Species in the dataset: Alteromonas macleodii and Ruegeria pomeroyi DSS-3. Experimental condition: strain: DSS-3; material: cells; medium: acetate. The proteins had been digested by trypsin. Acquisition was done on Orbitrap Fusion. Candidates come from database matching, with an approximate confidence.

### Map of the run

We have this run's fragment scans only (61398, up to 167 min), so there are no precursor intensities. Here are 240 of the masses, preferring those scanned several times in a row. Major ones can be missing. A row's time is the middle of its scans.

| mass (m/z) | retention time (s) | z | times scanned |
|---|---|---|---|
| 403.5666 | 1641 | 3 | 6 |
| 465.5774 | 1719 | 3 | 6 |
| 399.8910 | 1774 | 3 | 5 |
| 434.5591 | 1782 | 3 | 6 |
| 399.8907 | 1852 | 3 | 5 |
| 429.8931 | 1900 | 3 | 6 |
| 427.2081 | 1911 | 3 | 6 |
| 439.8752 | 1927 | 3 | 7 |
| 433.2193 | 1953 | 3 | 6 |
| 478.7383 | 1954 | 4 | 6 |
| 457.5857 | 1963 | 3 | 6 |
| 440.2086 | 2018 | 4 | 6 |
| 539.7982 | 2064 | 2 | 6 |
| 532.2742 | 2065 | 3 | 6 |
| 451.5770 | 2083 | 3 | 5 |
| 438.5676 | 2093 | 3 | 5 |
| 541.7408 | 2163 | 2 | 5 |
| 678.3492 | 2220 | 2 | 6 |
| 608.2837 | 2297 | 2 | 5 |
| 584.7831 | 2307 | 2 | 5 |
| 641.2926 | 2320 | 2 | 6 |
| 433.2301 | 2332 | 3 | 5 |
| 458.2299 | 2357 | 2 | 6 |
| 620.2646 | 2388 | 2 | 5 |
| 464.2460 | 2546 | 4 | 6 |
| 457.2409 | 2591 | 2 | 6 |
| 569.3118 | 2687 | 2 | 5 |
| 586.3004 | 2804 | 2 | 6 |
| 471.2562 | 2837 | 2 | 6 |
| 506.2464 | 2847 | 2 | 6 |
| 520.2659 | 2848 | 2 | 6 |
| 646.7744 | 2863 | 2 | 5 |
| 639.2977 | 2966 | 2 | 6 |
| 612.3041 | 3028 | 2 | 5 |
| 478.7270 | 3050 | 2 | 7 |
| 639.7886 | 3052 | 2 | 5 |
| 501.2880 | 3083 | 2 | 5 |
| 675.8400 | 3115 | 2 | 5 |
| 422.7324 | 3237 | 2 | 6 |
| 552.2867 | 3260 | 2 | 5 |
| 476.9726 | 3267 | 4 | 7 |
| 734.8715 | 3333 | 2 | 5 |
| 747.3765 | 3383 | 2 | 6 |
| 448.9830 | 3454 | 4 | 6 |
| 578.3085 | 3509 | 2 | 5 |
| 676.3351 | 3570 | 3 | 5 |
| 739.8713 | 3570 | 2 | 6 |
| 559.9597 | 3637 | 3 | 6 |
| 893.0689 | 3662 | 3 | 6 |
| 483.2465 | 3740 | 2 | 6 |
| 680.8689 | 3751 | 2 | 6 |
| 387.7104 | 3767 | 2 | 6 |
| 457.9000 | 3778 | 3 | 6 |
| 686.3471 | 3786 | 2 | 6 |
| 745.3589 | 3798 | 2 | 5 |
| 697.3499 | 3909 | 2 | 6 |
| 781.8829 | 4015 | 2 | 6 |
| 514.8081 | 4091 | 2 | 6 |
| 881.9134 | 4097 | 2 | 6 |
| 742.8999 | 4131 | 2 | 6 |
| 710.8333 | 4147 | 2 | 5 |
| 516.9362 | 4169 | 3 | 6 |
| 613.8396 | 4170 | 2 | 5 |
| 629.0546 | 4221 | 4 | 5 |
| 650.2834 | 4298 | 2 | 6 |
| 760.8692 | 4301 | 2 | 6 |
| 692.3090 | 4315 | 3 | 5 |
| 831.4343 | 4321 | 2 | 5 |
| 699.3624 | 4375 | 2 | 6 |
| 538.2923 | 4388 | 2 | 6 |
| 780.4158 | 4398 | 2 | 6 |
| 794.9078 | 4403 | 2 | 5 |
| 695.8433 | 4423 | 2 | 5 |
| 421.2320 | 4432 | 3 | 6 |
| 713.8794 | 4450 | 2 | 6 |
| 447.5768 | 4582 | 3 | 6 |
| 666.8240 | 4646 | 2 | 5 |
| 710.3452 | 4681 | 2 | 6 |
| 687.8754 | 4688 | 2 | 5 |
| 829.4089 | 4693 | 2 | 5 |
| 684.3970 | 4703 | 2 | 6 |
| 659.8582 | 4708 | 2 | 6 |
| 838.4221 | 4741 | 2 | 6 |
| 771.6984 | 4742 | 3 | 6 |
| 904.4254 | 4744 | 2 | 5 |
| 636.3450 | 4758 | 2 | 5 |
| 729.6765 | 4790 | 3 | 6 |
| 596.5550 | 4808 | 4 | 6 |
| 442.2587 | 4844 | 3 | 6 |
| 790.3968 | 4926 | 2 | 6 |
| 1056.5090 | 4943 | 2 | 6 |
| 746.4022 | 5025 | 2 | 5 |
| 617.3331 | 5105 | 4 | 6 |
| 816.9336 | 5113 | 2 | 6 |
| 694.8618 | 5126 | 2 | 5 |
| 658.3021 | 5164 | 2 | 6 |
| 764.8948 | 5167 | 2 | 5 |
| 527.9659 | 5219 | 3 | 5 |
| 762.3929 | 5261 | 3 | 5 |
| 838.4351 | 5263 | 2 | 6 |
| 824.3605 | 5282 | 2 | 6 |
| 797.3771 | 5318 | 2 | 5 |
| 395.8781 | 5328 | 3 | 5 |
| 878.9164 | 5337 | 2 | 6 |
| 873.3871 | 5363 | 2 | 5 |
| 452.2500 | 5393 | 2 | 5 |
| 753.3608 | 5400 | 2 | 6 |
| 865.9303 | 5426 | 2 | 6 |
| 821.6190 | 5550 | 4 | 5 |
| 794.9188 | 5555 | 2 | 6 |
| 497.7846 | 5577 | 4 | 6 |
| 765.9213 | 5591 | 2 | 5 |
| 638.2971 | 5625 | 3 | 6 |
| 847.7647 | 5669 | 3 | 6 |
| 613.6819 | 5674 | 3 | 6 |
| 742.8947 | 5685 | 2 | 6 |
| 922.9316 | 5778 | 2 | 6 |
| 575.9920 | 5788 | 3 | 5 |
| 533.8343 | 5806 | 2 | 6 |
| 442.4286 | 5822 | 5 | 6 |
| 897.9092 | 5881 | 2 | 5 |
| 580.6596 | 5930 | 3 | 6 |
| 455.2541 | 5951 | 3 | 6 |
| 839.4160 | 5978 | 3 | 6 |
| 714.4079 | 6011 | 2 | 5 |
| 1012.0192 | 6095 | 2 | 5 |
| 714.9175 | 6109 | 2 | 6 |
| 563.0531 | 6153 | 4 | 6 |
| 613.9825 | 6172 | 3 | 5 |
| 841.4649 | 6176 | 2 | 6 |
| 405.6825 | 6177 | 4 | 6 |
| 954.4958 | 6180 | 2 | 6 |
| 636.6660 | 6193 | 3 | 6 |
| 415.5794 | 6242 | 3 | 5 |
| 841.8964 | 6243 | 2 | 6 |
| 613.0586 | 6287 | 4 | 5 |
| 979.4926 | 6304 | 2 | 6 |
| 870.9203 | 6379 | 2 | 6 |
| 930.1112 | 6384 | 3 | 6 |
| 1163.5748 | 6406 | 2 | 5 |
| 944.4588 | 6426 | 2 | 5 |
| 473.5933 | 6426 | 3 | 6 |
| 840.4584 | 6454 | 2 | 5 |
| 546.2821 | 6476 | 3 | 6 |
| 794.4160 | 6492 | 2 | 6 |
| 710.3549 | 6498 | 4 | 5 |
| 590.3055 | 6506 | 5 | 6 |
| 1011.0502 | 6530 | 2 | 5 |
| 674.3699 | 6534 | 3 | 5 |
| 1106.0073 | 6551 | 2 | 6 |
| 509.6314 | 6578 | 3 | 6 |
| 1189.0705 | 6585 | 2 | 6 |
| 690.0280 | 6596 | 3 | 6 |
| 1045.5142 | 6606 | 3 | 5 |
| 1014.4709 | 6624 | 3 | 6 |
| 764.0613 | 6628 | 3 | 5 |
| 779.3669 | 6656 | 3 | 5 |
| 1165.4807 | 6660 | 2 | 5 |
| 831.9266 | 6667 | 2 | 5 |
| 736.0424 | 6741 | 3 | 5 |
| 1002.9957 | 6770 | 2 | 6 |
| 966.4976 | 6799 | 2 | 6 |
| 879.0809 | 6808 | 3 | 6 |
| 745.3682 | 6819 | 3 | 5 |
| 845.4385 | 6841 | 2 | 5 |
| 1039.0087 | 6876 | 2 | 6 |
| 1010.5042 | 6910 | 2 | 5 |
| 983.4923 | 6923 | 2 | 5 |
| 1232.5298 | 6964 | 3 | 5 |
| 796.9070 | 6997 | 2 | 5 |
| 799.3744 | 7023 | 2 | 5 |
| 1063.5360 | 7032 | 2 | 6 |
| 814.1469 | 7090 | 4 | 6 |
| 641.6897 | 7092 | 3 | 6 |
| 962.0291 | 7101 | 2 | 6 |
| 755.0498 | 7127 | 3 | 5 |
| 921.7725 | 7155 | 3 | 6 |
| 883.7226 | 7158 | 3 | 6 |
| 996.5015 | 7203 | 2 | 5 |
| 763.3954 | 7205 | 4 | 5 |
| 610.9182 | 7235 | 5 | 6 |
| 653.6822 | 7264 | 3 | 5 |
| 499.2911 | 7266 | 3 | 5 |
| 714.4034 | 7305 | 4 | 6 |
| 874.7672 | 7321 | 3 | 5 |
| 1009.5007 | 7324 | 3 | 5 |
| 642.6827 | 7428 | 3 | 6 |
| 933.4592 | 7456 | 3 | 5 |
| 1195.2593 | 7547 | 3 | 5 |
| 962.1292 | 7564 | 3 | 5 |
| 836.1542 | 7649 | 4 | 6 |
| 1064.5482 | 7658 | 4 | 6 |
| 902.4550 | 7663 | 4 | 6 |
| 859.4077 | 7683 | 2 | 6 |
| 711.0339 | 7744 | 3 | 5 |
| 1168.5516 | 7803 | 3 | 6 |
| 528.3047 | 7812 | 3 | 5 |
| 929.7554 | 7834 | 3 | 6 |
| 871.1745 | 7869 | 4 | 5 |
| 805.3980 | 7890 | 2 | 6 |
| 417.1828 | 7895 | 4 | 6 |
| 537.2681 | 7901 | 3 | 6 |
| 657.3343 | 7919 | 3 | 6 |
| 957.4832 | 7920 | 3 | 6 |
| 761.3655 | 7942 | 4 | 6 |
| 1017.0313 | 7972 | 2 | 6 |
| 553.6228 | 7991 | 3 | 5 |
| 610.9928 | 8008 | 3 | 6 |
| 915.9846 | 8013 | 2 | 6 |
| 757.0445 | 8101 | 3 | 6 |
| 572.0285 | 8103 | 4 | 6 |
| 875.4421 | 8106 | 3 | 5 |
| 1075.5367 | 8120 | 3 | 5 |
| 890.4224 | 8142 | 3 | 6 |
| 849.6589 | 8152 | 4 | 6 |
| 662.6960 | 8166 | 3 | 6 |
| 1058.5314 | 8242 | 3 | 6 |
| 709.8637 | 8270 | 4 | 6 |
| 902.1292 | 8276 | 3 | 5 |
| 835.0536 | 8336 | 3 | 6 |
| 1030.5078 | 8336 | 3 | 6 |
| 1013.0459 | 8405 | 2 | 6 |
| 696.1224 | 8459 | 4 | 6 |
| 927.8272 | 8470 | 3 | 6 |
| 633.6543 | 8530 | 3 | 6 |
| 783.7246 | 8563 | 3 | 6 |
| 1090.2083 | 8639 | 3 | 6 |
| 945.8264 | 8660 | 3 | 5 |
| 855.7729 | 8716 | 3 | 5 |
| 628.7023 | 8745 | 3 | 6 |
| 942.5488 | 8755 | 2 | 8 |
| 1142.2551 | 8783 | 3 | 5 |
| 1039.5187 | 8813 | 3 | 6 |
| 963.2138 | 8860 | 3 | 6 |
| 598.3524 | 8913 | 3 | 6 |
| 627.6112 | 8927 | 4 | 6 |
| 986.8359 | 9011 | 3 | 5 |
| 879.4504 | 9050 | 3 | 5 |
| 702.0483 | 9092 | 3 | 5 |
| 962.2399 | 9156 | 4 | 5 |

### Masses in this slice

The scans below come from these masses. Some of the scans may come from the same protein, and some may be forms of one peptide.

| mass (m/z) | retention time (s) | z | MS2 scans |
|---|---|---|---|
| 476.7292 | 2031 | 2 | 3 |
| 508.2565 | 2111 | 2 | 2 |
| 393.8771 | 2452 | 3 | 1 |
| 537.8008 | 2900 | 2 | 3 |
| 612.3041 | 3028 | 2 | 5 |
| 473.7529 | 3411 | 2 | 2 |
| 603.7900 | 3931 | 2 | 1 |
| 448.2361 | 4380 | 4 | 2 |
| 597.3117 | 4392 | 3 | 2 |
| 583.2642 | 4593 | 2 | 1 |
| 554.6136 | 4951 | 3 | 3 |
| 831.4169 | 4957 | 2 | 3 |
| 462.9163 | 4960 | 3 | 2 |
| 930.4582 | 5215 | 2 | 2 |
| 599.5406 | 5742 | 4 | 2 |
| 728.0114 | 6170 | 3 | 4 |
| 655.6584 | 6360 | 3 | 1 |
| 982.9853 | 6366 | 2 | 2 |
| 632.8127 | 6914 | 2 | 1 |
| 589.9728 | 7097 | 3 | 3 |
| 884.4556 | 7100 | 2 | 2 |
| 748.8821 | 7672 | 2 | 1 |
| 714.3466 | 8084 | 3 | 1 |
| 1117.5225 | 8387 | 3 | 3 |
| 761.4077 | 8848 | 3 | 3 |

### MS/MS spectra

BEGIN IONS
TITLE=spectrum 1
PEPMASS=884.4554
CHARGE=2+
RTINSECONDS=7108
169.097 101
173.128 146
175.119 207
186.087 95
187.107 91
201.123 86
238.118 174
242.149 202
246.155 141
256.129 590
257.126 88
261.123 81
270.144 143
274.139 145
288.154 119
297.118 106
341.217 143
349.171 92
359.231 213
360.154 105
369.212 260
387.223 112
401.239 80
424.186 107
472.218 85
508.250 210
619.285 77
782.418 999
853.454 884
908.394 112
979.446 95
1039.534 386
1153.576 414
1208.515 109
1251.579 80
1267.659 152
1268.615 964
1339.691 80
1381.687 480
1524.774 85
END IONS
Possible identities:
1. VSSIIDNWAPYYIAR (99%)
From: Bmp family protein (SPO0648, Q5LVQ2)
Peak assignments: y6 at 782.418 | y7 at 853.454 | b3-18 at 256.129 | y11 at 1381.687 | y9 at 1153.576 | y8 at 1039.534 | b4-18 at 369.212 | a4 at 359.231 | y1 at 175.119 | int(SI-28) at 173.128 | b3 at 274.139 | int(SSI-18) at 270.144 | y2 at 246.155 | int(SSI) at 288.154 | b4 at 387.223 | int(PYY) at 424.186 | b2-18 at 169.097 | b2 at 187.107 | int(SI) at 201.123 | int(PY) at 261.123 | int(SSII) at 401.239 | y10-17 at 1251.579

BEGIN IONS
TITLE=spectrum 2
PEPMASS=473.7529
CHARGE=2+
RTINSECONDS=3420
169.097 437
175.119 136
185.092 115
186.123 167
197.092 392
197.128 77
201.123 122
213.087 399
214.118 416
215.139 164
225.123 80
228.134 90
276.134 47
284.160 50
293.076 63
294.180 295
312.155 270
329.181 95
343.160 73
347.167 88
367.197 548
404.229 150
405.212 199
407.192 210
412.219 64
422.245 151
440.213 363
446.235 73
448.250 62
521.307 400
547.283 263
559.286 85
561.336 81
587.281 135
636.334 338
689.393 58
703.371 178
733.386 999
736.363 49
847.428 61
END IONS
Possible identities:
1. VNPDVQFK (99%)
From: Bmp family protein (SPO0648, Q5LVQ2)
Peak assignments: y6 at 733.386 | y6^2+ at 367.197 | b2 at 214.118 | y4 at 521.307 | int(PD) at 213.087 | b2-17 at 197.092 | int(PDVQ) at 440.213 | y5 at 636.334 | y2 at 294.180 | int(PDV) at 312.155 | y3-17 at 405.212 | a2 at 186.123 | y3-18 at 404.229 | int(PDVQF) at 587.281 | int(PD-28) at 185.092 | int(VQ) at 228.134 | int(DVQ) at 343.160 | y7 at 847.428 | int(QF) at 276.134

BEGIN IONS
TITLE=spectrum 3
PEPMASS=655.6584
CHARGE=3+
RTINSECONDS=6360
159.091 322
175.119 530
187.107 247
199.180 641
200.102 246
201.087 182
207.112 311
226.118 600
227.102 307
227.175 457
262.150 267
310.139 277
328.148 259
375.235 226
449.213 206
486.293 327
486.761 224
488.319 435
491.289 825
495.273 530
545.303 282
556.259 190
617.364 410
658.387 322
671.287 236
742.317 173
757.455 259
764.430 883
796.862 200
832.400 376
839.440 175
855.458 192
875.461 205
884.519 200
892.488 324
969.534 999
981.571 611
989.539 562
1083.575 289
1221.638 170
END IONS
Possible identities:
1. YAPETVEDAPQFELLSR (99%)
From: Ribosomal RNA small subunit methyltransferase H (rsmH, Q5LU79)
Peak assignments: y6 at 764.430 | y8 at 989.539 | y1 at 175.119 | y8^2+ at 495.273 | y4 at 488.319 | y5 at 617.364 | y7 at 892.488 | a2 at 207.112 | int(PET-18) at 310.139 | y2 at 262.150 | int(PET) at 328.148 | int(PETVED) at 671.287 | y3 at 375.235 | y8-17^2+ at 486.761 | y7-17 at 875.461 | int(PETVE) at 556.259

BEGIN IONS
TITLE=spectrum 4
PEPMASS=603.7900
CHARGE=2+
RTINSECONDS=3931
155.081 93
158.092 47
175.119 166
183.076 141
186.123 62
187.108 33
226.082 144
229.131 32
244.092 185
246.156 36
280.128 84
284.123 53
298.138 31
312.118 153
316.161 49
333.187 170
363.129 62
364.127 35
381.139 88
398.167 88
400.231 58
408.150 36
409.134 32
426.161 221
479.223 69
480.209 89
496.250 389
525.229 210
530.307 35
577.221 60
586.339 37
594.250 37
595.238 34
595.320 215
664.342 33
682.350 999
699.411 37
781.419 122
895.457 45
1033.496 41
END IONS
Possible identities:
1. [Gln->pyro-Glu]-QAENVSVYSAR (99%)
From: Bmp family protein (SPO0648, Q5LVQ2)
Peak assignments: y6 at 682.350 | y4 at 496.250 | b4 at 426.161 | y5 at 595.320 | b5 at 525.229 | int(EN) at 244.092 | y3 at 333.187 | y1 at 175.119 | b3 at 312.118 | int(EN-18) at 226.082 | b2 at 183.076 | y7 at 781.419 | a2 at 155.081 | a4 at 398.167 | y4-17 at 479.223 | a3 at 284.123 | y3-17 at 316.161 | y1-17 at 158.092 | y8 at 895.457 | b6-18 at 594.250 | y2 at 246.156 | b4-18 at 408.150 | b6-17 at 595.238 | y6-18 at 664.342 | int(VS) at 187.108 | b4-17 at 409.134 | y2-17 at 229.131

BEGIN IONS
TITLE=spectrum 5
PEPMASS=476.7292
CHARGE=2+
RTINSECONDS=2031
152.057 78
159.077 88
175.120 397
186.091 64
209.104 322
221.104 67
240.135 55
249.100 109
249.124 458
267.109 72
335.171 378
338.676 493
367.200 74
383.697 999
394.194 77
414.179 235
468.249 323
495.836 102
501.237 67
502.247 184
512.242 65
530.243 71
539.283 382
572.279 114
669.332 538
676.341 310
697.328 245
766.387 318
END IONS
Possible identities:
1. FEHATGYK (98%)
From: Bmp family protein (SPO0648, Q5LVQ2)
Peak assignments: y6^2+ at 338.676 | a2 at 249.124 | y5 at 539.283 | y4 at 468.249 | y6 at 676.341 | b3 at 414.179 | y7-18^2+ at 394.194 | y3 at 367.200

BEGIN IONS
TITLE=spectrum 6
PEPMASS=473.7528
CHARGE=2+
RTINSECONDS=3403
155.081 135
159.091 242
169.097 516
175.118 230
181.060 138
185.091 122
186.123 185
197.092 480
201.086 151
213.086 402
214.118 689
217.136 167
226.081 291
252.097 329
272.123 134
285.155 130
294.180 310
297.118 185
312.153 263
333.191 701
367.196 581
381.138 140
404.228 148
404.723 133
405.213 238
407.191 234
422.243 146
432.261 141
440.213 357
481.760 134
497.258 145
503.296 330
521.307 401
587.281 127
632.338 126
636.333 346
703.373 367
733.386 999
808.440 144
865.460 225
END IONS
Same precursor as scan 2 and at about the same time. Recurring here: that scan's b2, y2, y4, y5, y6 and y6^2+.
Possible identities:
1. VNPDVQFK (99%)
From: Bmp family protein (SPO0648, Q5LVQ2)
Peak assignments: y6 at 733.386 | b2 at 214.118 | y6^2+ at 367.196 | b2-17 at 197.092 | y4 at 521.307 | int(PDVQ) at 440.213 | y5 at 636.333 | y2 at 294.180 | int(PDV) at 312.153 | y3-17 at 405.213 | a2 at 186.123 | y3-18 at 404.228 | int(PDVQF) at 587.281
Further peaks fit a co-eluting peptide: ENAEAVWK [z=2] - y2 at 333.191 | y3 at 432.261 | y4 at 503.296 | y5 at 632.338 | y6 at 703.373

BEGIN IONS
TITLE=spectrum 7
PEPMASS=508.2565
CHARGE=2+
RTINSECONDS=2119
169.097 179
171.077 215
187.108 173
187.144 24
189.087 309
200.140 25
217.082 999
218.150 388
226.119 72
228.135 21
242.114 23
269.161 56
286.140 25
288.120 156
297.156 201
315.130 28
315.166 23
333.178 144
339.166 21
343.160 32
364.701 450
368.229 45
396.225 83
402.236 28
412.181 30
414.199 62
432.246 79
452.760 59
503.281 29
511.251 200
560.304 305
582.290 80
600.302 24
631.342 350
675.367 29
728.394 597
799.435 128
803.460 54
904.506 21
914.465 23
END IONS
Possible identities:
1. TDAPAGAVDAK (99%)
From: Ribosomal RNA small subunit methyltransferase H (rsmH, Q5LU79)
Peak assignments: b2 at 217.082 | y8 at 728.394 | y8^2+ at 364.701 | y2 at 218.150 | y7 at 631.342 | a2 at 189.087 | y6 at 560.304 | int(APAG) at 297.156 | int(PAGAVD) at 511.251 | int(AP) at 169.097 | b3 at 288.120 | y3 at 333.178 | y9 at 799.435 | int(PAGAV) at 396.225 | y4 at 432.246 | int(PAG) at 226.119 | int(GAVD) at 343.160 | y5 at 503.281 | y2-18 at 200.140 | int(AVD) at 286.140 | y10 at 914.465 | y3-18 at 315.166 | int(GAV) at 228.135

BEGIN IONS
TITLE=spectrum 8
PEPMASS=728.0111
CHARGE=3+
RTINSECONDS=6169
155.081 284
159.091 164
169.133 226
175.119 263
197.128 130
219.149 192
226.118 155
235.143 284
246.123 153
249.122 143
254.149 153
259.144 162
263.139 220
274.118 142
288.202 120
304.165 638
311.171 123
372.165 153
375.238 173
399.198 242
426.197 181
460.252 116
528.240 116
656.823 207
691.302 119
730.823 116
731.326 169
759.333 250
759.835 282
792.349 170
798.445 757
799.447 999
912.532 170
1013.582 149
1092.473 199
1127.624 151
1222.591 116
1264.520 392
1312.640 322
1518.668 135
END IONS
Possible identities:
1. VGFVYVGPVGDGGWTYEHDK (90%)
From: Bmp family protein (SPO0648, Q5LVQ2)
Peak assignments: b3 at 304.165 | y11 at 1264.520 | y14^2+ 13C at 759.835 | y14^2+ at 759.333 | y3 at 399.198 | y9 at 1092.473 | int(PVGDG) at 426.197 | y6 at 792.349 | y13^2+ 13C at 731.326 | imm(W) at 159.091 | int(VGP) at 254.149 | int(GPVG) at 311.171 | y5 at 691.302 | y4 at 528.240 | y13^2+ at 730.823

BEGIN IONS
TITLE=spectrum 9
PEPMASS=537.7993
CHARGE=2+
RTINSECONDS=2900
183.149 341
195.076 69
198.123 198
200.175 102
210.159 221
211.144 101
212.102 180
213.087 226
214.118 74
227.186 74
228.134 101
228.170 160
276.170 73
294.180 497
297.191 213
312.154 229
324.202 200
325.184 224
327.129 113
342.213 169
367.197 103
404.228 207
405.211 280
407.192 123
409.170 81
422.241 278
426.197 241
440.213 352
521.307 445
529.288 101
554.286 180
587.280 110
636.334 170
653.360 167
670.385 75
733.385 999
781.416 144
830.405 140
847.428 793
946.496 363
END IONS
Against scan 2, the neutral mass is about 128.09 Da heavier. The peaks in common include scan 2's y2, y4, y5, y6, y6^2+ and y7. Moved by the same mass: that scan's b2 to 342.213 (b3 here).
Possible identities:
1. KVNPDVQFK (99%)
From: Bmp family protein (SPO0648, Q5LVQ2)
Peak assignments: y6 at 733.385 | y7 at 847.428 | y2 at 294.180 | y4 at 521.307 | y8 at 946.496 | int(PDVQ) at 440.213 | y3-17 at 405.211 | y3 at 422.241 | int(VNPD) at 426.197 | int(PDV) at 312.154 | int(PD) at 213.087 | b3-17 at 325.184 | b2-18 at 210.159 | y3-18 at 404.228 | b3-18 at 324.202 | int(NP) at 212.102 | b5 at 554.286 | y5 at 636.334 | b3 at 342.213 | b6 at 653.360 | b2 at 228.170 | b7 at 781.416 | y7-17 at 830.405 | int(NPD) at 327.129 | int(PDVQF) at 587.280 | y6^2+ at 367.197 | a2 at 200.175 | b2-17 at 211.144 | int(VQ) at 228.134 | precursor-17^2+ at 529.288 | int(VN) at 214.118 | y2-18 at 276.170

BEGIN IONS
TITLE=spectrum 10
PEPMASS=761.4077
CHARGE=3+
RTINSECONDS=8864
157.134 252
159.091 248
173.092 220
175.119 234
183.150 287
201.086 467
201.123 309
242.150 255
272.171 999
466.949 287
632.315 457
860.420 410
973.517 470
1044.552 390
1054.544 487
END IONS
Possible identities:
1. AEAPIETTLQLAALVESC[Carbamidomethyl]LPR (45%)
2. AEAPIETTLQLAAIVESC[Carbamidomethyl]LPR (45%)
Mass alone cannot separate the I and L versions.
From: Ribosomal RNA small subunit methyltransferase H (rsmH, Q5LU79)
Peak assignments under the best match: y2 at 272.171 | b10 at 1054.544 | y8 at 973.517 | b2 at 201.086 | y5 at 632.315 | y7 at 860.420 | y9 at 1044.552 | int(LQ) at 242.150 | y1 at 175.119 | a2 at 173.092

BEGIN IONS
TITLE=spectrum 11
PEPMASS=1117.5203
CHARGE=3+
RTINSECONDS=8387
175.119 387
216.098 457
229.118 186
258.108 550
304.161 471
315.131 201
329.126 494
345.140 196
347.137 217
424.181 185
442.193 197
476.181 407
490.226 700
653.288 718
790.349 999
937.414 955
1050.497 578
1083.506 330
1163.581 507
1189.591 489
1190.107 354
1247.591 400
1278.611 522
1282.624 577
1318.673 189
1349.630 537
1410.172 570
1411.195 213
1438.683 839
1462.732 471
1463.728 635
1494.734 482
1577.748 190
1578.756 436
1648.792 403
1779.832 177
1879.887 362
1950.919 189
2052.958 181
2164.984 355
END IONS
Possible identities:
1. MSQEGPSAADLVNTATEADLADILFHYGEER (99%)
From: Ribosomal RNA small subunit methyltransferase H (rsmH, Q5LU79)
Peak assignments: y6 at 790.349 | y7 at 937.414 | y5 at 653.288 | y4 at 490.226 | y12 13C at 1463.728 | y8 at 1050.497 | int(QE) at 258.108 | y11 at 1349.630 | y10 at 1278.611 | y9 at 1163.581 | b3-18 at 329.126 | y2 at 304.161 | y12 at 1462.732 | int(SQ) at 216.098 | b4 at 476.181 | y14 at 1648.792 | y1 at 175.119 | y19 at 2164.984 | b3 at 347.137 | int(QEG) at 315.131 | int(PSAAD) at 442.193 | int(SQE) at 345.140 | y13 at 1577.748 | int(DL) at 229.118

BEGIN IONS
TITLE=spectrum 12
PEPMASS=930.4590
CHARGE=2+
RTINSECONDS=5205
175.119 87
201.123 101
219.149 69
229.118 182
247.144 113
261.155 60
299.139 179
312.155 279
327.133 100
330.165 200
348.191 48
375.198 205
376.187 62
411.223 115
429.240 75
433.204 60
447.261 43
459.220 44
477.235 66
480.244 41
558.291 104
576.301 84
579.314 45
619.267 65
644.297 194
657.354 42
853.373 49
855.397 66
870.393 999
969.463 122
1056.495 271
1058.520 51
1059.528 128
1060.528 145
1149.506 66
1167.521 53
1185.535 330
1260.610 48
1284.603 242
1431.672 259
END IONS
Possible identities:
1. VETVFVESVPEGPDAER (90%)
From: Bmp family protein (SPO0648, Q5LVQ2)
Peak assignments: y8 at 870.393 | y11 at 1185.535 | b3-18 at 312.155 | y10 at 1056.495 | y13 at 1431.672 | y12 at 1284.603 | y3 at 375.198 | b3 at 330.165 | y6 at 644.297 | b2 at 229.118 | y9 at 969.463 | b4-18 at 411.223 | int(VF) at 247.144 | b5-18 at 558.291 | a2 at 201.123 | y1 at 175.119 | b5 at 576.301 | int(VF-28) at 219.149 | int(ETVF) at 477.235 | int(FVE) at 376.187 | y11-18 at 1167.521 | y8-17 at 853.373 | int(TVF) at 348.191 | int(TVFV) at 447.261 | b6-18 at 657.354

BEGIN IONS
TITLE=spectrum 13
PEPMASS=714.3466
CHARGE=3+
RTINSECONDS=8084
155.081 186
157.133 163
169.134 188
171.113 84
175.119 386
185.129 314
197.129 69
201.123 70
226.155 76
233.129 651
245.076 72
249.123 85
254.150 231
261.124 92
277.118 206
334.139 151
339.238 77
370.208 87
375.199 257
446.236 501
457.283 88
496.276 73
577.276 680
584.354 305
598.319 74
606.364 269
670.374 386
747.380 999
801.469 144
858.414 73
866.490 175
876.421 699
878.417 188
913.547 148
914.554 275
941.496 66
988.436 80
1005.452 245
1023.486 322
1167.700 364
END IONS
Possible identities:
1. IAVNAEYDELFEGLMAAER (99%)
From: Ribosomal RNA small subunit methyltransferase H (rsmH, Q5LU79)
Peak assignments: y7 at 747.380 | y5 at 577.276 | y4 at 446.236 | y1 at 175.119 | y9 at 1023.486 | b2 at 185.129 | y3 at 375.199 | b9 at 1005.452 | int(FE) at 277.118 | a2 at 157.133 | int(FEG) at 334.139 | int(FE-28) at 249.123 | int(AV) at 171.113 | b6 at 598.319 | int(DE) at 245.076

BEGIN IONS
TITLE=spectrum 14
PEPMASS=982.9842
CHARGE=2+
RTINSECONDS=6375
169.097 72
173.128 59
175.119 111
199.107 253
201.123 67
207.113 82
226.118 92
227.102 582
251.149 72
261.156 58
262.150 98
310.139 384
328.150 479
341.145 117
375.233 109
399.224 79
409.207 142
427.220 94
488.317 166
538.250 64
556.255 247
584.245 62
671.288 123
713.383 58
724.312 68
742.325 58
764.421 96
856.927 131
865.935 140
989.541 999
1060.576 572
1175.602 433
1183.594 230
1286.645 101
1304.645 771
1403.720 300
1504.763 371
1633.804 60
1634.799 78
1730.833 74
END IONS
The same neutral mass as scan 3, at another charge and at about the same time. The peaks in common include scan 3's y1, y2, y3, y4 and y8.
Possible identities:
1. YAPETVEDAPQFELLSR (99%)
From: Ribosomal RNA small subunit methyltransferase H (rsmH, Q5LU79)
Peak assignments: y8 at 989.541 | y11 at 1304.645 | int(PE) at 227.102 | y9 at 1060.576 | int(PET) at 328.150 | y10 at 1175.602 | int(PET-18) at 310.139 | y13 at 1504.763 | y12 at 1403.720 | int(PE-28) at 199.107 | y4 at 488.317 | y15^2+ at 865.935 | y15-18^2+ at 856.927 | int(PETVED) at 671.288 | y1 at 175.119 | y3 at 375.233 | y11-18 at 1286.645 | y2 at 262.150 | int(PETV) at 427.220 | int(PQ) at 226.118 | a2 at 207.113 | y14 13C at 1634.799 | int(AP) at 169.097 | int(TV) at 201.123 | y14 at 1633.804 | int(TV-28) at 173.128

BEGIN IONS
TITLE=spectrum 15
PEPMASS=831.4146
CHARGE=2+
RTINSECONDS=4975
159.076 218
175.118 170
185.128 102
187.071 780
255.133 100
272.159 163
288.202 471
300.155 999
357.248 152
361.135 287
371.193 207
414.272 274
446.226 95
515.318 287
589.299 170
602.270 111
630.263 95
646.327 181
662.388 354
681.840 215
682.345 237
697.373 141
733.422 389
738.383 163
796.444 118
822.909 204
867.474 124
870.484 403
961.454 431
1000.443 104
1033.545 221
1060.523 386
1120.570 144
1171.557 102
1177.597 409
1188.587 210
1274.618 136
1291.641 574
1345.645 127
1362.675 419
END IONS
Possible identities:
1. DALANGSYHAFTGPLK (99%)
From: Bmp family protein (SPO0648, Q5LVQ2)
Peak assignments: b3 at 300.155 | b2 at 187.071 | y12 at 1291.641 | y13 at 1362.675 | y11 at 1177.597 | y8 at 870.484 | y7 at 733.422 | y6 at 662.388 | y5 at 515.318 | y4 at 414.272 | y13^2+ 13C at 682.345 | y9 at 1033.545 | a2 at 159.076 | y13^2+ at 681.840 | b4 at 371.193 | precursor-17^2+ at 822.909 | y12^2+ at 646.327 | y11^2+ at 589.299 | a3 at 272.159 | y14^2+ at 738.383 | y3 at 357.248 | y10 at 1120.570 | y12-17 at 1274.618 | y13-17 at 1345.645 | b10 at 1000.443 | int(AL) at 185.128
Further peaks fit a co-eluting peptide: TSGDIQVEGSVEGDIR [z=2] - y1 at 175.118 | y2 at 288.202 | b4 at 361.135 | y9 at 961.454 | y10 at 1060.523 | y11 at 1188.587

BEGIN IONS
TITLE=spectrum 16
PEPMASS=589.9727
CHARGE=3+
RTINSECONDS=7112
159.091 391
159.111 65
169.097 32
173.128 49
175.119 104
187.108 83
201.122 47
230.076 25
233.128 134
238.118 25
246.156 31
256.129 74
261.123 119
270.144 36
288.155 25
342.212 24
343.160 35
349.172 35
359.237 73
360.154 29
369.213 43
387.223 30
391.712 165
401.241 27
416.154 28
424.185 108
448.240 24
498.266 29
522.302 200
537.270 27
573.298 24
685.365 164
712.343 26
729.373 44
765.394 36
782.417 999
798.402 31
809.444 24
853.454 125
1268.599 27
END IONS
Same neutral mass as scan 1, in a different charge state and at about the same time. Shared peaks include that scan's b2, b4, y1, y2, y6 and y7.
Possible identities:
1. VSSIIDNWAPYYIAR (99%)
From: Bmp family protein (SPO0648, Q5LVQ2)
Peak assignments: y6 at 782.417 | imm(W) at 159.091 | y4 at 522.302 | y6^2+ at 391.712 | y5 at 685.365 | int(PY-28) at 233.128 | y7 at 853.454 | int(PY) at 261.123 | int(PYY) at 424.185 | y1 at 175.119 | b2 at 187.108 | b3-18 at 256.129 | y3 at 359.237 | a2 at 159.111 | int(SI-28) at 173.128 | int(SI) at 201.122 | b7 at 729.373 | b4-18 at 369.213 | int(SSI-18) at 270.144 | y6-17 at 765.394 | int(IDN) at 343.160 | b2-18 at 169.097 | y2 at 246.156 | b4 at 387.223 | int(DNW) at 416.154 | int(PYYI) at 537.270 | y10 at 1268.599 | int(SSII) at 401.241 | b7-17 at 712.343 | int(DN) at 230.076 | int(SSI) at 288.155 | y3-17 at 342.212

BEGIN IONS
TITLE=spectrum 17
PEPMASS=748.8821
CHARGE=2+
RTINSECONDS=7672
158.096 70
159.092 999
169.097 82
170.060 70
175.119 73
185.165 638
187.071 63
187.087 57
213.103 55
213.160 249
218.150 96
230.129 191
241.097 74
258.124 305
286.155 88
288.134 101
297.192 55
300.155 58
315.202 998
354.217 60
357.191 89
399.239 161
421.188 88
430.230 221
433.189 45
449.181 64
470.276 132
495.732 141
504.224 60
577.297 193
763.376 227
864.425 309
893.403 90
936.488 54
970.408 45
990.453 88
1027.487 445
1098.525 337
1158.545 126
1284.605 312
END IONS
Possible identities:
1. IVWAYTWFDPAK (99%)
From: Bmp family protein (SPO0648, Q5LVQ2)
Peak assignments: imm(W) at 159.092 | y3 at 315.202 | a2 at 185.165 | y8 at 1027.487 | y9 at 1098.525 | y10 at 1284.605 | y7 at 864.425 | int(WA) at 258.124 | b2 at 213.160 | y6 at 763.376 | y4 at 430.230 | y5 at 577.297 | int(WA-28) at 230.129 | b3 at 399.239 | b4 at 470.276 | int(TW) at 288.134 | y2 at 218.150 | int(VWA) at 357.191 | int(VW) at 286.155 | int(PA) at 169.097 | int(WFD) at 449.181 | y3-18 at 297.192
Further peaks fit a co-eluting peptide: GELFGPGNAQLPAPPMLMMDR [z=3] - y1 at 175.119 | b2 at 187.071 | b3 at 300.155 | y3 at 421.188 | y7 at 893.403 | y8 at 990.453 | y10 at 1158.545

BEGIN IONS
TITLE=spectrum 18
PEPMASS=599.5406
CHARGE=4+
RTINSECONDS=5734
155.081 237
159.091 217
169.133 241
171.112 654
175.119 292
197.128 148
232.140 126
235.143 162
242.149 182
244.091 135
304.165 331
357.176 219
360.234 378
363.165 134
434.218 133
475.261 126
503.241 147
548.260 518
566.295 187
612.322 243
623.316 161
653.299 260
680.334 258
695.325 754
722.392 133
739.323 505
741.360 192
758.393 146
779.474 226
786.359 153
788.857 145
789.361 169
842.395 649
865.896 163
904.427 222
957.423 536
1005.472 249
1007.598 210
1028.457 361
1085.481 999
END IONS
Compared with scan 8, this peptide measures about 213.12 Da heavier. The peaks in common include that scan's b3. Shifted by that mass, divided by the ion's charge: that scan's y3 to 612.322 (y5 here), y4 to 741.360 (y6 here), y5 to 904.427 (y7 here), y6 to 1005.472 (y8 here), y14^2+ to 865.896 (y16^2+ here).
Possible identities:
1. VGFVYVGPVGDGGWTYEHDKGR (99%)
From: Bmp family protein (SPO0648, Q5LVQ2)
Peak assignments: y13^2+ at 739.323 | y3 at 360.234 | b3 at 304.165 | y1 at 175.119 | y11^2+ at 653.299 | y8 at 1005.472 | y5 at 612.322 | y7 at 904.427 | y4^3+ at 159.091 | y6 at 741.360 | b5 at 566.295 | y14^2+ 13C at 789.361 | y16^2+ at 865.896 | y8^2+ at 503.241 | y14^2+ at 788.857 | b7 at 722.392 | y4 at 475.261 | y2 at 232.140
Further peaks fit a co-eluting peptide: IGADFFNC[Carbamidomethyl]VR [z=2] - b2 at 171.112 | b3 at 242.149 | b4 at 357.176 | y3 at 434.218 | y4 at 548.260 | y5 at 695.325 | y6 at 842.395 | y7 at 957.423 | y8 at 1028.457 | y9 at 1085.481

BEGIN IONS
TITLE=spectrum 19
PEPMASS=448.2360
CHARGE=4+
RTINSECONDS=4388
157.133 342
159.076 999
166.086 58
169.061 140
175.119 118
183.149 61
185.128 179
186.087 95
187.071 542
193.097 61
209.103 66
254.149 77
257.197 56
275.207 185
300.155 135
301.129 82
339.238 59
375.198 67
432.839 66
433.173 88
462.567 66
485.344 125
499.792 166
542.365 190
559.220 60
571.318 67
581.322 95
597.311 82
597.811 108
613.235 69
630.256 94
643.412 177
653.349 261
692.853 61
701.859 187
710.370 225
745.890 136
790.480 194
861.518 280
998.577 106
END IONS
Against scan 15, the neutral mass is about 128.10 Da heavier. Recurring here: scan 15's b2 and b3. Shifted by that mass: that scan's y3 to 485.344 (y4 here), y4 to 542.365 (y5 here), y5 to 643.412 (y6 here), y6 to 790.480 (y7 here), y7 to 861.518 (y8 here).
Possible identities:
1. DALANGSYHAFTGPLKK (99%)
From: Bmp family protein (SPO0648, Q5LVQ2)
Peak assignments: a2 at 159.076 | b2 at 187.071 | int(AL-28) at 157.133 | y8 at 861.518 | y12^2+ at 653.349 | y13^2+ at 710.370 | y7 at 790.480 | y5 at 542.365 | y13-17^2+ at 701.859 | y2 at 275.207 | int(AL) at 185.128 | y6 at 643.412 | y9^2+ at 499.792 | b2-18 at 169.061 | y14^2+ at 745.890 | b3 at 300.155 | y4 at 485.344 | y9 at 998.577 | y10^2+ at 581.322 | int(AN) at 186.087 | int(YH) at 301.129 | precursor^3+ at 597.311 | int(HA) at 209.103 | int(PLK) at 339.238 | y2-18 at 257.197

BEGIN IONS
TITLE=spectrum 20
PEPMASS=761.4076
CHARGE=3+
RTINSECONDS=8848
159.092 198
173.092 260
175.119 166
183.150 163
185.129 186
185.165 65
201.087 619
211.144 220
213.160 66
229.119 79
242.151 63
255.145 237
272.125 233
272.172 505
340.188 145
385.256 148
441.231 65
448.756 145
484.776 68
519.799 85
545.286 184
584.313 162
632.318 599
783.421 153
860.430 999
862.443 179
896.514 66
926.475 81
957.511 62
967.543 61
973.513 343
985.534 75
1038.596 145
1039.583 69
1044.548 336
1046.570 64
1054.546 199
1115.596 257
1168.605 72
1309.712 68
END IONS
Possible identities:
1. AEAPIETTLQLAALVESC[Carbamidomethyl]LPR (50%)
2. AEAPIETTLQLAAIVESC[Carbamidomethyl]LPR (50%)
Mass alone cannot separate the I and L versions.
From: Ribosomal RNA small subunit methyltransferase H (rsmH, Q5LU79)
Peak assignments under the best match: y7 at 860.430 | b2 at 201.087 | y5 at 632.318 | y2 at 272.172 | y8 at 973.513 | y9 at 1044.548 | a2 at 173.092 | y10 at 1115.596 | y2-17 at 255.145 | b3 at 272.125 | int(PI) at 211.144 | b10 at 1054.546 | int(LA) at 185.129 | y4 at 545.286 | y1 at 175.119 | int(PI-28) at 183.150 | y3 at 385.256 | int(PIE) at 340.188 | b9 at 926.475 | int(VE) at 229.119 | int(LV) at 213.160 | int(LV-28) at 185.165 | int(PIET) at 441.231 | int(LQ) at 242.151

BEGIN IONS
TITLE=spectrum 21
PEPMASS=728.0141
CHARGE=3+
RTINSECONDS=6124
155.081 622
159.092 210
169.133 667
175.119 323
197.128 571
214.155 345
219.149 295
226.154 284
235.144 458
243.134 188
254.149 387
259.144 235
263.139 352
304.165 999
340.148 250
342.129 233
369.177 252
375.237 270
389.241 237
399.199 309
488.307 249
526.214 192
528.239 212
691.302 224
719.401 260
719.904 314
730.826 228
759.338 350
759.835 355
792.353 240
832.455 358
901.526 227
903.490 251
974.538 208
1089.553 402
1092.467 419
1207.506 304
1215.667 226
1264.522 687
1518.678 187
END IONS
Same precursor as scan 8. Recurring here: scan 8's y3, y4, y5, y6, y9, y11, y13^2+ and y14^2+.
Possible identities:
1. VGFVYVGPVGDGGWTYEHDK (99%)
From: Bmp family protein (SPO0648, Q5LVQ2)
Peak assignments: b3 at 304.165 | y11 at 1264.522 | y9 at 1092.467 | int(VGP) at 254.149 | y14^2+ 13C at 759.835 | y14^2+ at 759.338 | y3 at 399.199 | y10 at 1207.506 | int(PVGD) at 369.177 | y6 at 792.353 | y13^2+ at 730.826 | y5 at 691.302 | y4 at 528.239 | imm(W) at 159.092

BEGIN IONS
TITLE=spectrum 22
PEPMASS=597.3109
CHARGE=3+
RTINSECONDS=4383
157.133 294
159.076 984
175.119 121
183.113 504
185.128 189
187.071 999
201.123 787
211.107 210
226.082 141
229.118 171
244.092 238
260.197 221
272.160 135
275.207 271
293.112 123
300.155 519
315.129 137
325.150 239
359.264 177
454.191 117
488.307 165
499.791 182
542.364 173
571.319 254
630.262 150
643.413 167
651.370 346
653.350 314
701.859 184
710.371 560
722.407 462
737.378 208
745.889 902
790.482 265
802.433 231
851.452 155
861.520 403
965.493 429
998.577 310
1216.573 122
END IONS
The same neutral mass as scan 19, in a different charge state and at about the same time. Shared peaks include scan 19's y6, y7, y8, y9, y9^2+, y12^2+, y13^2+ and y14^2+.
Possible identities:
1. DALANGSYHAFTGPLKK (99%)
From: Bmp family protein (SPO0648, Q5LVQ2)
Peak assignments: b2 at 187.071 | a2 at 159.076 | y14^2+ at 745.889 | y13^2+ at 710.371 | b3 at 300.155 | y8 at 861.520 | y12^2+ at 653.350 | y9 at 998.577 | int(AL-28) at 157.133 | y2 at 275.207 | y7 at 790.482 | y15^2+ at 802.433 | y14-17^2+ at 737.378 | int(AL) at 185.128 | y13-17^2+ at 701.859 | y9^2+ at 499.791 | y5 at 542.364 | y6 at 643.413 | a3 at 272.160

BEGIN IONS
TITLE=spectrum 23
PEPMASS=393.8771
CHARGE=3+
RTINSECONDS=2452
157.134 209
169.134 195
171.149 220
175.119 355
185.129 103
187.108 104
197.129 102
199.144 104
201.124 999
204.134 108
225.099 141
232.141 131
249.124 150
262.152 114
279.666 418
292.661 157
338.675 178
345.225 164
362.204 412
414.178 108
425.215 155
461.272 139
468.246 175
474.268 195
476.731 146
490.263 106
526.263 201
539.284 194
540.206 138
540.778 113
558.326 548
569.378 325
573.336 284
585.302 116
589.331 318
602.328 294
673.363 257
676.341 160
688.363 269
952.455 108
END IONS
Relative to scan 5, the neutral mass is about 227.17 Da heavier. Shared peaks include scan 5's y4, y5, y6 and y6^2+.
Possible identities:
1. VKFEHATGYK (90%)
From: Bmp family protein (SPO0648, Q5LVQ2)
Peak assignments: y5 at 539.284 | y6^2+ at 338.675 | y4 at 468.246 | y6 at 676.341 | y8^2+ at 476.731 | y9^2+ at 540.778 | y8 at 952.455

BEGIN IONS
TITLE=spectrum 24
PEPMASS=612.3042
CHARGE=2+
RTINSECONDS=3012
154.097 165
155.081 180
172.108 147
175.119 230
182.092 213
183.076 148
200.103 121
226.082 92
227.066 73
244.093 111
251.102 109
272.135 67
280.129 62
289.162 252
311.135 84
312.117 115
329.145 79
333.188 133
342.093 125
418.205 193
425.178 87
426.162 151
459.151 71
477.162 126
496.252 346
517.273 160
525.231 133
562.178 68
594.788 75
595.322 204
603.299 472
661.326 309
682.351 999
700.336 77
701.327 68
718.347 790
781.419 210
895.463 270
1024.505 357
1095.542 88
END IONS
Relative to scan 4, the neutral mass is about 17.03 Da heavier. Recurring here: scan 4's y1, y3, y4, y5, y6, y7 and y8. Shifted by that mass: scan 4's b2 to 200.103, b3 to 329.145.
Possible identities:
1. QAENVSVYSAR (99%)
From: Bmp family protein (SPO0648, Q5LVQ2)
Peak assignments: y6 at 682.351 | precursor-18^2+ at 603.299 | y9 at 1024.505 | y4 at 496.252 | y8 at 895.463 | y5-18^2+ at 289.162 | y1 at 175.119 | b2-18 at 182.092 | y7 at 781.419 | y5 at 595.322 | b4-17 at 426.162 | b2-17 at 183.076 | a2 at 172.108 | y3 at 333.188 | b5-17 at 525.231 | b2 at 200.103 | b3-17 at 312.117 | int(EN) at 244.093 | int(YS) at 251.102 | int(EN-18) at 226.082 | y10 at 1095.542 | b4-18 at 425.178 | b3-18 at 311.135 | b3 at 329.145

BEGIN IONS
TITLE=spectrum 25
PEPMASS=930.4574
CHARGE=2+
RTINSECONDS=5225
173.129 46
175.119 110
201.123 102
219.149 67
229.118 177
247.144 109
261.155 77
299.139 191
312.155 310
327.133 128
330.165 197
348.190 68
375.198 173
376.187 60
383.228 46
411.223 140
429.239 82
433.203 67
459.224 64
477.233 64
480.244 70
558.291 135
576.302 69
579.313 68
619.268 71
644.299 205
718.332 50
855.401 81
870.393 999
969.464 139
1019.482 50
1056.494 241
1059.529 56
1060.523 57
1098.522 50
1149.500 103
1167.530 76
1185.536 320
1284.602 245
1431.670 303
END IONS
The same precursor as scan 12 and at about the same time. Shared peaks include scan 12's y3, y6, y8, y9, y10, y11, y12 and y13.
Possible identities:
1. VETVFVESVPEGPDAER (99%)
From: Bmp family protein (SPO0648, Q5LVQ2)
Peak assignments: y8 at 870.393 | y11 at 1185.536 | b3-18 at 312.155 | y13 at 1431.670 | y12 at 1284.602 | y10 at 1056.494 | y6 at 644.299 | b3 at 330.165 | b2 at 229.118 | y3 at 375.198 | b4-18 at 411.223 | y9 at 969.464 | b5-18 at 558.291 | y1 at 175.119 | int(VF) at 247.144 | a2 at 201.123 | y11-18 at 1167.530 | b5 at 576.302 | int(TVF) at 348.190 | int(VF-28) at 219.149 | int(ETVF) at 477.233 | int(FVE) at 376.187

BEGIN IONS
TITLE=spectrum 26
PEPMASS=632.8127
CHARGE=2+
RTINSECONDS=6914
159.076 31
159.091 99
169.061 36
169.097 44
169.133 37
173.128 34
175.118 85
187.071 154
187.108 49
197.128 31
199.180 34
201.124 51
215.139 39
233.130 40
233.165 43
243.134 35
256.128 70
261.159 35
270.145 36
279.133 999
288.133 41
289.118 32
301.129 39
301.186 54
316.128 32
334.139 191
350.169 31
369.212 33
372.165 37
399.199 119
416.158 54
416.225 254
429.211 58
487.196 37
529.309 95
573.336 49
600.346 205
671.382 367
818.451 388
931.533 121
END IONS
Compared with scan 1, the neutral mass is about 503.29 Da lighter. Recurring here: that scan's b2. Moved by the same mass: scan 1's y6 to 279.133 (y2 here), y7 to 350.169 (y3 here).
Possible identities:
1. VSSIIDNWAPY (60%)
From: Bmp family protein (SPO0648, Q5LVQ2), if the peptide is right
Peak assignments: y2 at 279.133 | imm(W) at 159.091 | b3-18 at 256.128 | int(DNW) at 416.158 | b2 at 187.108 | b2-18 at 169.097 | int(NWA) at 372.165 | int(DNWA) at 487.196 | b4-18 at 369.212 | y3 at 350.169

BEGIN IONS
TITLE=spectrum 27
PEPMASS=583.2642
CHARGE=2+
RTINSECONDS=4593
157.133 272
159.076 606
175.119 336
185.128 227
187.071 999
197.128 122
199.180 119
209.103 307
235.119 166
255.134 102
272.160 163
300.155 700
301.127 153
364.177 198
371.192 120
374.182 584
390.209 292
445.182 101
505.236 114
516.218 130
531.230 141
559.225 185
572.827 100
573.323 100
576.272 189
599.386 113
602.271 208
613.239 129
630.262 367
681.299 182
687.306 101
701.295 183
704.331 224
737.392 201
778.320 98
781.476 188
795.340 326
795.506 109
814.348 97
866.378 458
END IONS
Against scan 15, this peptide measures about 496.30 Da lighter. Recurring here: that scan's b2, b3 and b4. Moved by the same mass: that scan's y8 to 374.182 (y3 here), y11 to 681.299 (y6 here), y12 to 795.340 (y7 here), y13 to 866.378 (y8 here).
Possible identities:
1. DALANGSYHAF (99%)
From: Bmp family protein (SPO0648, Q5LVQ2)
Peak assignments: b2 at 187.071 | b3 at 300.155 | a2 at 159.076 | y3 at 374.182 | y8 at 866.378 | y7 at 795.340 | int(HA) at 209.103 | int(AL-28) at 157.133 | int(AL) at 185.128 | y6 at 681.299 | a3 at 272.160 | int(YH) at 301.127 | b4 at 371.192 | int(GSYH) at 445.182 | y7-17 at 778.320

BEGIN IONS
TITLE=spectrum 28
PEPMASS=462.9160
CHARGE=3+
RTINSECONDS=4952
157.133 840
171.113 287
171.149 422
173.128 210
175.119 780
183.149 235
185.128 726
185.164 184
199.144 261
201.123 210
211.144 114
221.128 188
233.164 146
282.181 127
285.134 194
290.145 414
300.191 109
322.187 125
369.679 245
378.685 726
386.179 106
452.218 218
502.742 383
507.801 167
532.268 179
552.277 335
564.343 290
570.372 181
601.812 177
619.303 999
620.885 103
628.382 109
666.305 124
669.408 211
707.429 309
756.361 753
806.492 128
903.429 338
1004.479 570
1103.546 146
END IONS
Possible identities:
1. LAVVTFHSIEDR (99%)
From: Ribosomal RNA small subunit methyltransferase H (rsmH, Q5LU79)
Peak assignments: y5 at 619.303 | a2 at 157.133 | y1 at 175.119 | y6 at 756.361 | b2 at 185.128 | y6^2+ at 378.685 | y8 at 1004.479 | int(VV-28) at 171.149 | y2 at 290.145 | y8^2+ at 502.742 | y7 at 903.429 | y9^2+ at 552.277 | int(AV) at 171.113 | int(VV) at 199.144 | y6-18^2+ at 369.679 | y7^2+ at 452.218 | int(VT-28) at 173.128 | int(VT) at 201.123 | int(FH) at 285.134 | y4 at 532.268 | y10^2+ at 601.812 | y9 at 1103.546 | int(VVT-18) at 282.181 | int(VVT) at 300.191 | int(TFH) at 386.179

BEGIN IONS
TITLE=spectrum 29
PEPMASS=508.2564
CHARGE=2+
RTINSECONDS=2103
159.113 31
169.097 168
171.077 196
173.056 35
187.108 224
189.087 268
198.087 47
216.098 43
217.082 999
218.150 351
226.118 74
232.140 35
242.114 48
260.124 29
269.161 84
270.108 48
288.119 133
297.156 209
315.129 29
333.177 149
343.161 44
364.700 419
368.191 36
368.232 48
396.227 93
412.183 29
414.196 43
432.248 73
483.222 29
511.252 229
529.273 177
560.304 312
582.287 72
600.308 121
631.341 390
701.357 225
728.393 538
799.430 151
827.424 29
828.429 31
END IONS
The same precursor as scan 7 and at about the same time. The peaks in common include scan 7's y2, y3, y4, y6, y7, y8, y8^2+ and y9.
Possible identities:
1. TDAPAGAVDAK (99%)
From: Ribosomal RNA small subunit methyltransferase H (rsmH, Q5LU79)
Peak assignments: b2 at 217.082 | y8 at 728.393 | y8^2+ at 364.700 | y7 at 631.341 | y2 at 218.150 | y6 at 560.304 | a2 at 189.087 | int(PAGAVD) at 511.252 | int(APAG) at 297.156 | int(AP) at 169.097 | y9 at 799.430 | y3 at 333.177 | b3 at 288.119 | int(PAGAV) at 396.227 | int(PAG) at 226.118 | y4 at 432.248 | b3-18 at 270.108 | int(GAVD) at 343.161 | a3 at 260.124

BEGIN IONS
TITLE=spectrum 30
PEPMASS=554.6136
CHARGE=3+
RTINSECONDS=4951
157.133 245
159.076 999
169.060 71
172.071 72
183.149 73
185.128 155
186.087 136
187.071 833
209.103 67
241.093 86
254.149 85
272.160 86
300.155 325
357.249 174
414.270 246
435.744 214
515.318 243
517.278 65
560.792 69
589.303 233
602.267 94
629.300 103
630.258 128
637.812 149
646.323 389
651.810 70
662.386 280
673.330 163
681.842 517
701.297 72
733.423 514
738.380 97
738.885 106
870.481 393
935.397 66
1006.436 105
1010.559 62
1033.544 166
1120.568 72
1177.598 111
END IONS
Same neutral mass as scan 15, at another charge and at about the same time. The peaks in common include scan 15's y8, y9, y10, y11, y11^2+, y12^2+, y13^2+ and y14^2+.
Possible identities:
1. DALANGSYHAFTGPLK (99%)
From: Bmp family protein (SPO0648, Q5LVQ2)
Peak assignments: a2 at 159.076 | b2 at 187.071 | y13^2+ at 681.842 | y7 at 733.423 | y8 at 870.481 | y12^2+ at 646.323 | b3 at 300.155 | y6 at 662.386 | y4 at 414.270 | int(AL-28) at 157.133 | y5 at 515.318 | y11^2+ at 589.303 | y8^2+ at 435.744 | y3 at 357.249 | y9 at 1033.544 | y13-17^2+ at 673.330 | int(AL) at 185.128 | y12-17^2+ at 637.812 | int(AN) at 186.087 | y11 at 1177.598 | y14^2+ 13C at 738.885 | y14^2+ at 738.380 | a3 at 272.160 | int(NG) at 172.071 | y10 at 1120.568 | b2-18 at 169.060 | y10^2+ at 560.792 | int(HA) at 209.103 | y9^2+ at 517.278

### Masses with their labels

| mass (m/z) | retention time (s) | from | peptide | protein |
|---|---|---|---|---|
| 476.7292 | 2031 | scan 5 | FEHATGYK | Bmp family protein (Q5LVQ2) |
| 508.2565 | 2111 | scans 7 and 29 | TDAPAGAVDAK | rsmH |
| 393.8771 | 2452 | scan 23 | VKFEHATGYK | Bmp family protein (Q5LVQ2) |
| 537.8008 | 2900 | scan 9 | KVNPDVQFK | Bmp family protein (Q5LVQ2) |
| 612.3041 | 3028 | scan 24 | QAENVSVYSAR | Bmp family protein (Q5LVQ2) |
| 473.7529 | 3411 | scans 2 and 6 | VNPDVQFK | Bmp family protein (Q5LVQ2) |
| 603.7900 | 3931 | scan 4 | [Gln->pyro-Glu]-QAENVSVYSAR | Bmp family protein (Q5LVQ2) |
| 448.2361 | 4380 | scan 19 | DALANGSYHAFTGPLKK | Bmp family protein (Q5LVQ2) |
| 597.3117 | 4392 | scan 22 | DALANGSYHAFTGPLKK | Bmp family protein (Q5LVQ2) |
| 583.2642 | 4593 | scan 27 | DALANGSYHAF | Bmp family protein (Q5LVQ2) |
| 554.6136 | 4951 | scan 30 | DALANGSYHAFTGPLK | Bmp family protein (Q5LVQ2) |
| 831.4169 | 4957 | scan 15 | DALANGSYHAFTGPLK | Bmp family protein (Q5LVQ2) |
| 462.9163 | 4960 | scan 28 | LAVVTFHSIEDR | rsmH |
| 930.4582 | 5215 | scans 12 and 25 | VETVFVESVPEGPDAER | Bmp family protein (Q5LVQ2) |
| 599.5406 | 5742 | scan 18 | VGFVYVGPVGDGGWTYEHDKGR | Bmp family protein (Q5LVQ2) |
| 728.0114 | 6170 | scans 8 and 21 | VGFVYVGPVGDGGWTYEHDK | Bmp family protein (Q5LVQ2) |
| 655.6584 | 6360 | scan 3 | YAPETVEDAPQFELLSR | rsmH |
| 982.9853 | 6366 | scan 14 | YAPETVEDAPQFELLSR | rsmH |
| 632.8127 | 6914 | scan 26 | VSSIIDNWAPY (uncertain) | Bmp family protein (Q5LVQ2), if the peptide is right |
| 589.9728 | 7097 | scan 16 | VSSIIDNWAPYYIAR | Bmp family protein (Q5LVQ2) |
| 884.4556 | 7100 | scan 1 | VSSIIDNWAPYYIAR | Bmp family protein (Q5LVQ2) |
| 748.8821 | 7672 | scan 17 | IVWAYTWFDPAK | Bmp family protein (Q5LVQ2) |
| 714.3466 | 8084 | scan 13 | IAVNAEYDELFEGLMAAER | rsmH |
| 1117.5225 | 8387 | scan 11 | MSQEGPSAADLVNTATEADLADILFHYGEER | rsmH |
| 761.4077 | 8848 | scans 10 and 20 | AEAPIETTLQLAALVESC[Carbamidomethyl]LPR (I or L uncertain) | rsmH |

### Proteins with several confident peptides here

- Scans 1, 2, 4, 5, 6, 8, 9, 12, 15, 16, 17, 18, 19, 21, 22, 23, 24, 25, 27 and 30: 13 peptides of Bmp family protein (SPO0648, Q5LVQ2). These scans cover residues 28-49, 60-76, 110-130, 175-195, 248-262 and 307-323 of its 357 residues. Scan 26 may belong here too.
- Scans 3, 7, 10, 11, 13, 14, 20, 28 and 29: 6 peptides of Ribosomal RNA small subunit methyltransferase H (rsmH, Q5LU79). These scans cover residues 128-158, 172-192, 210-228, 236-247, 266-282 and 309-319 of its 331 residues.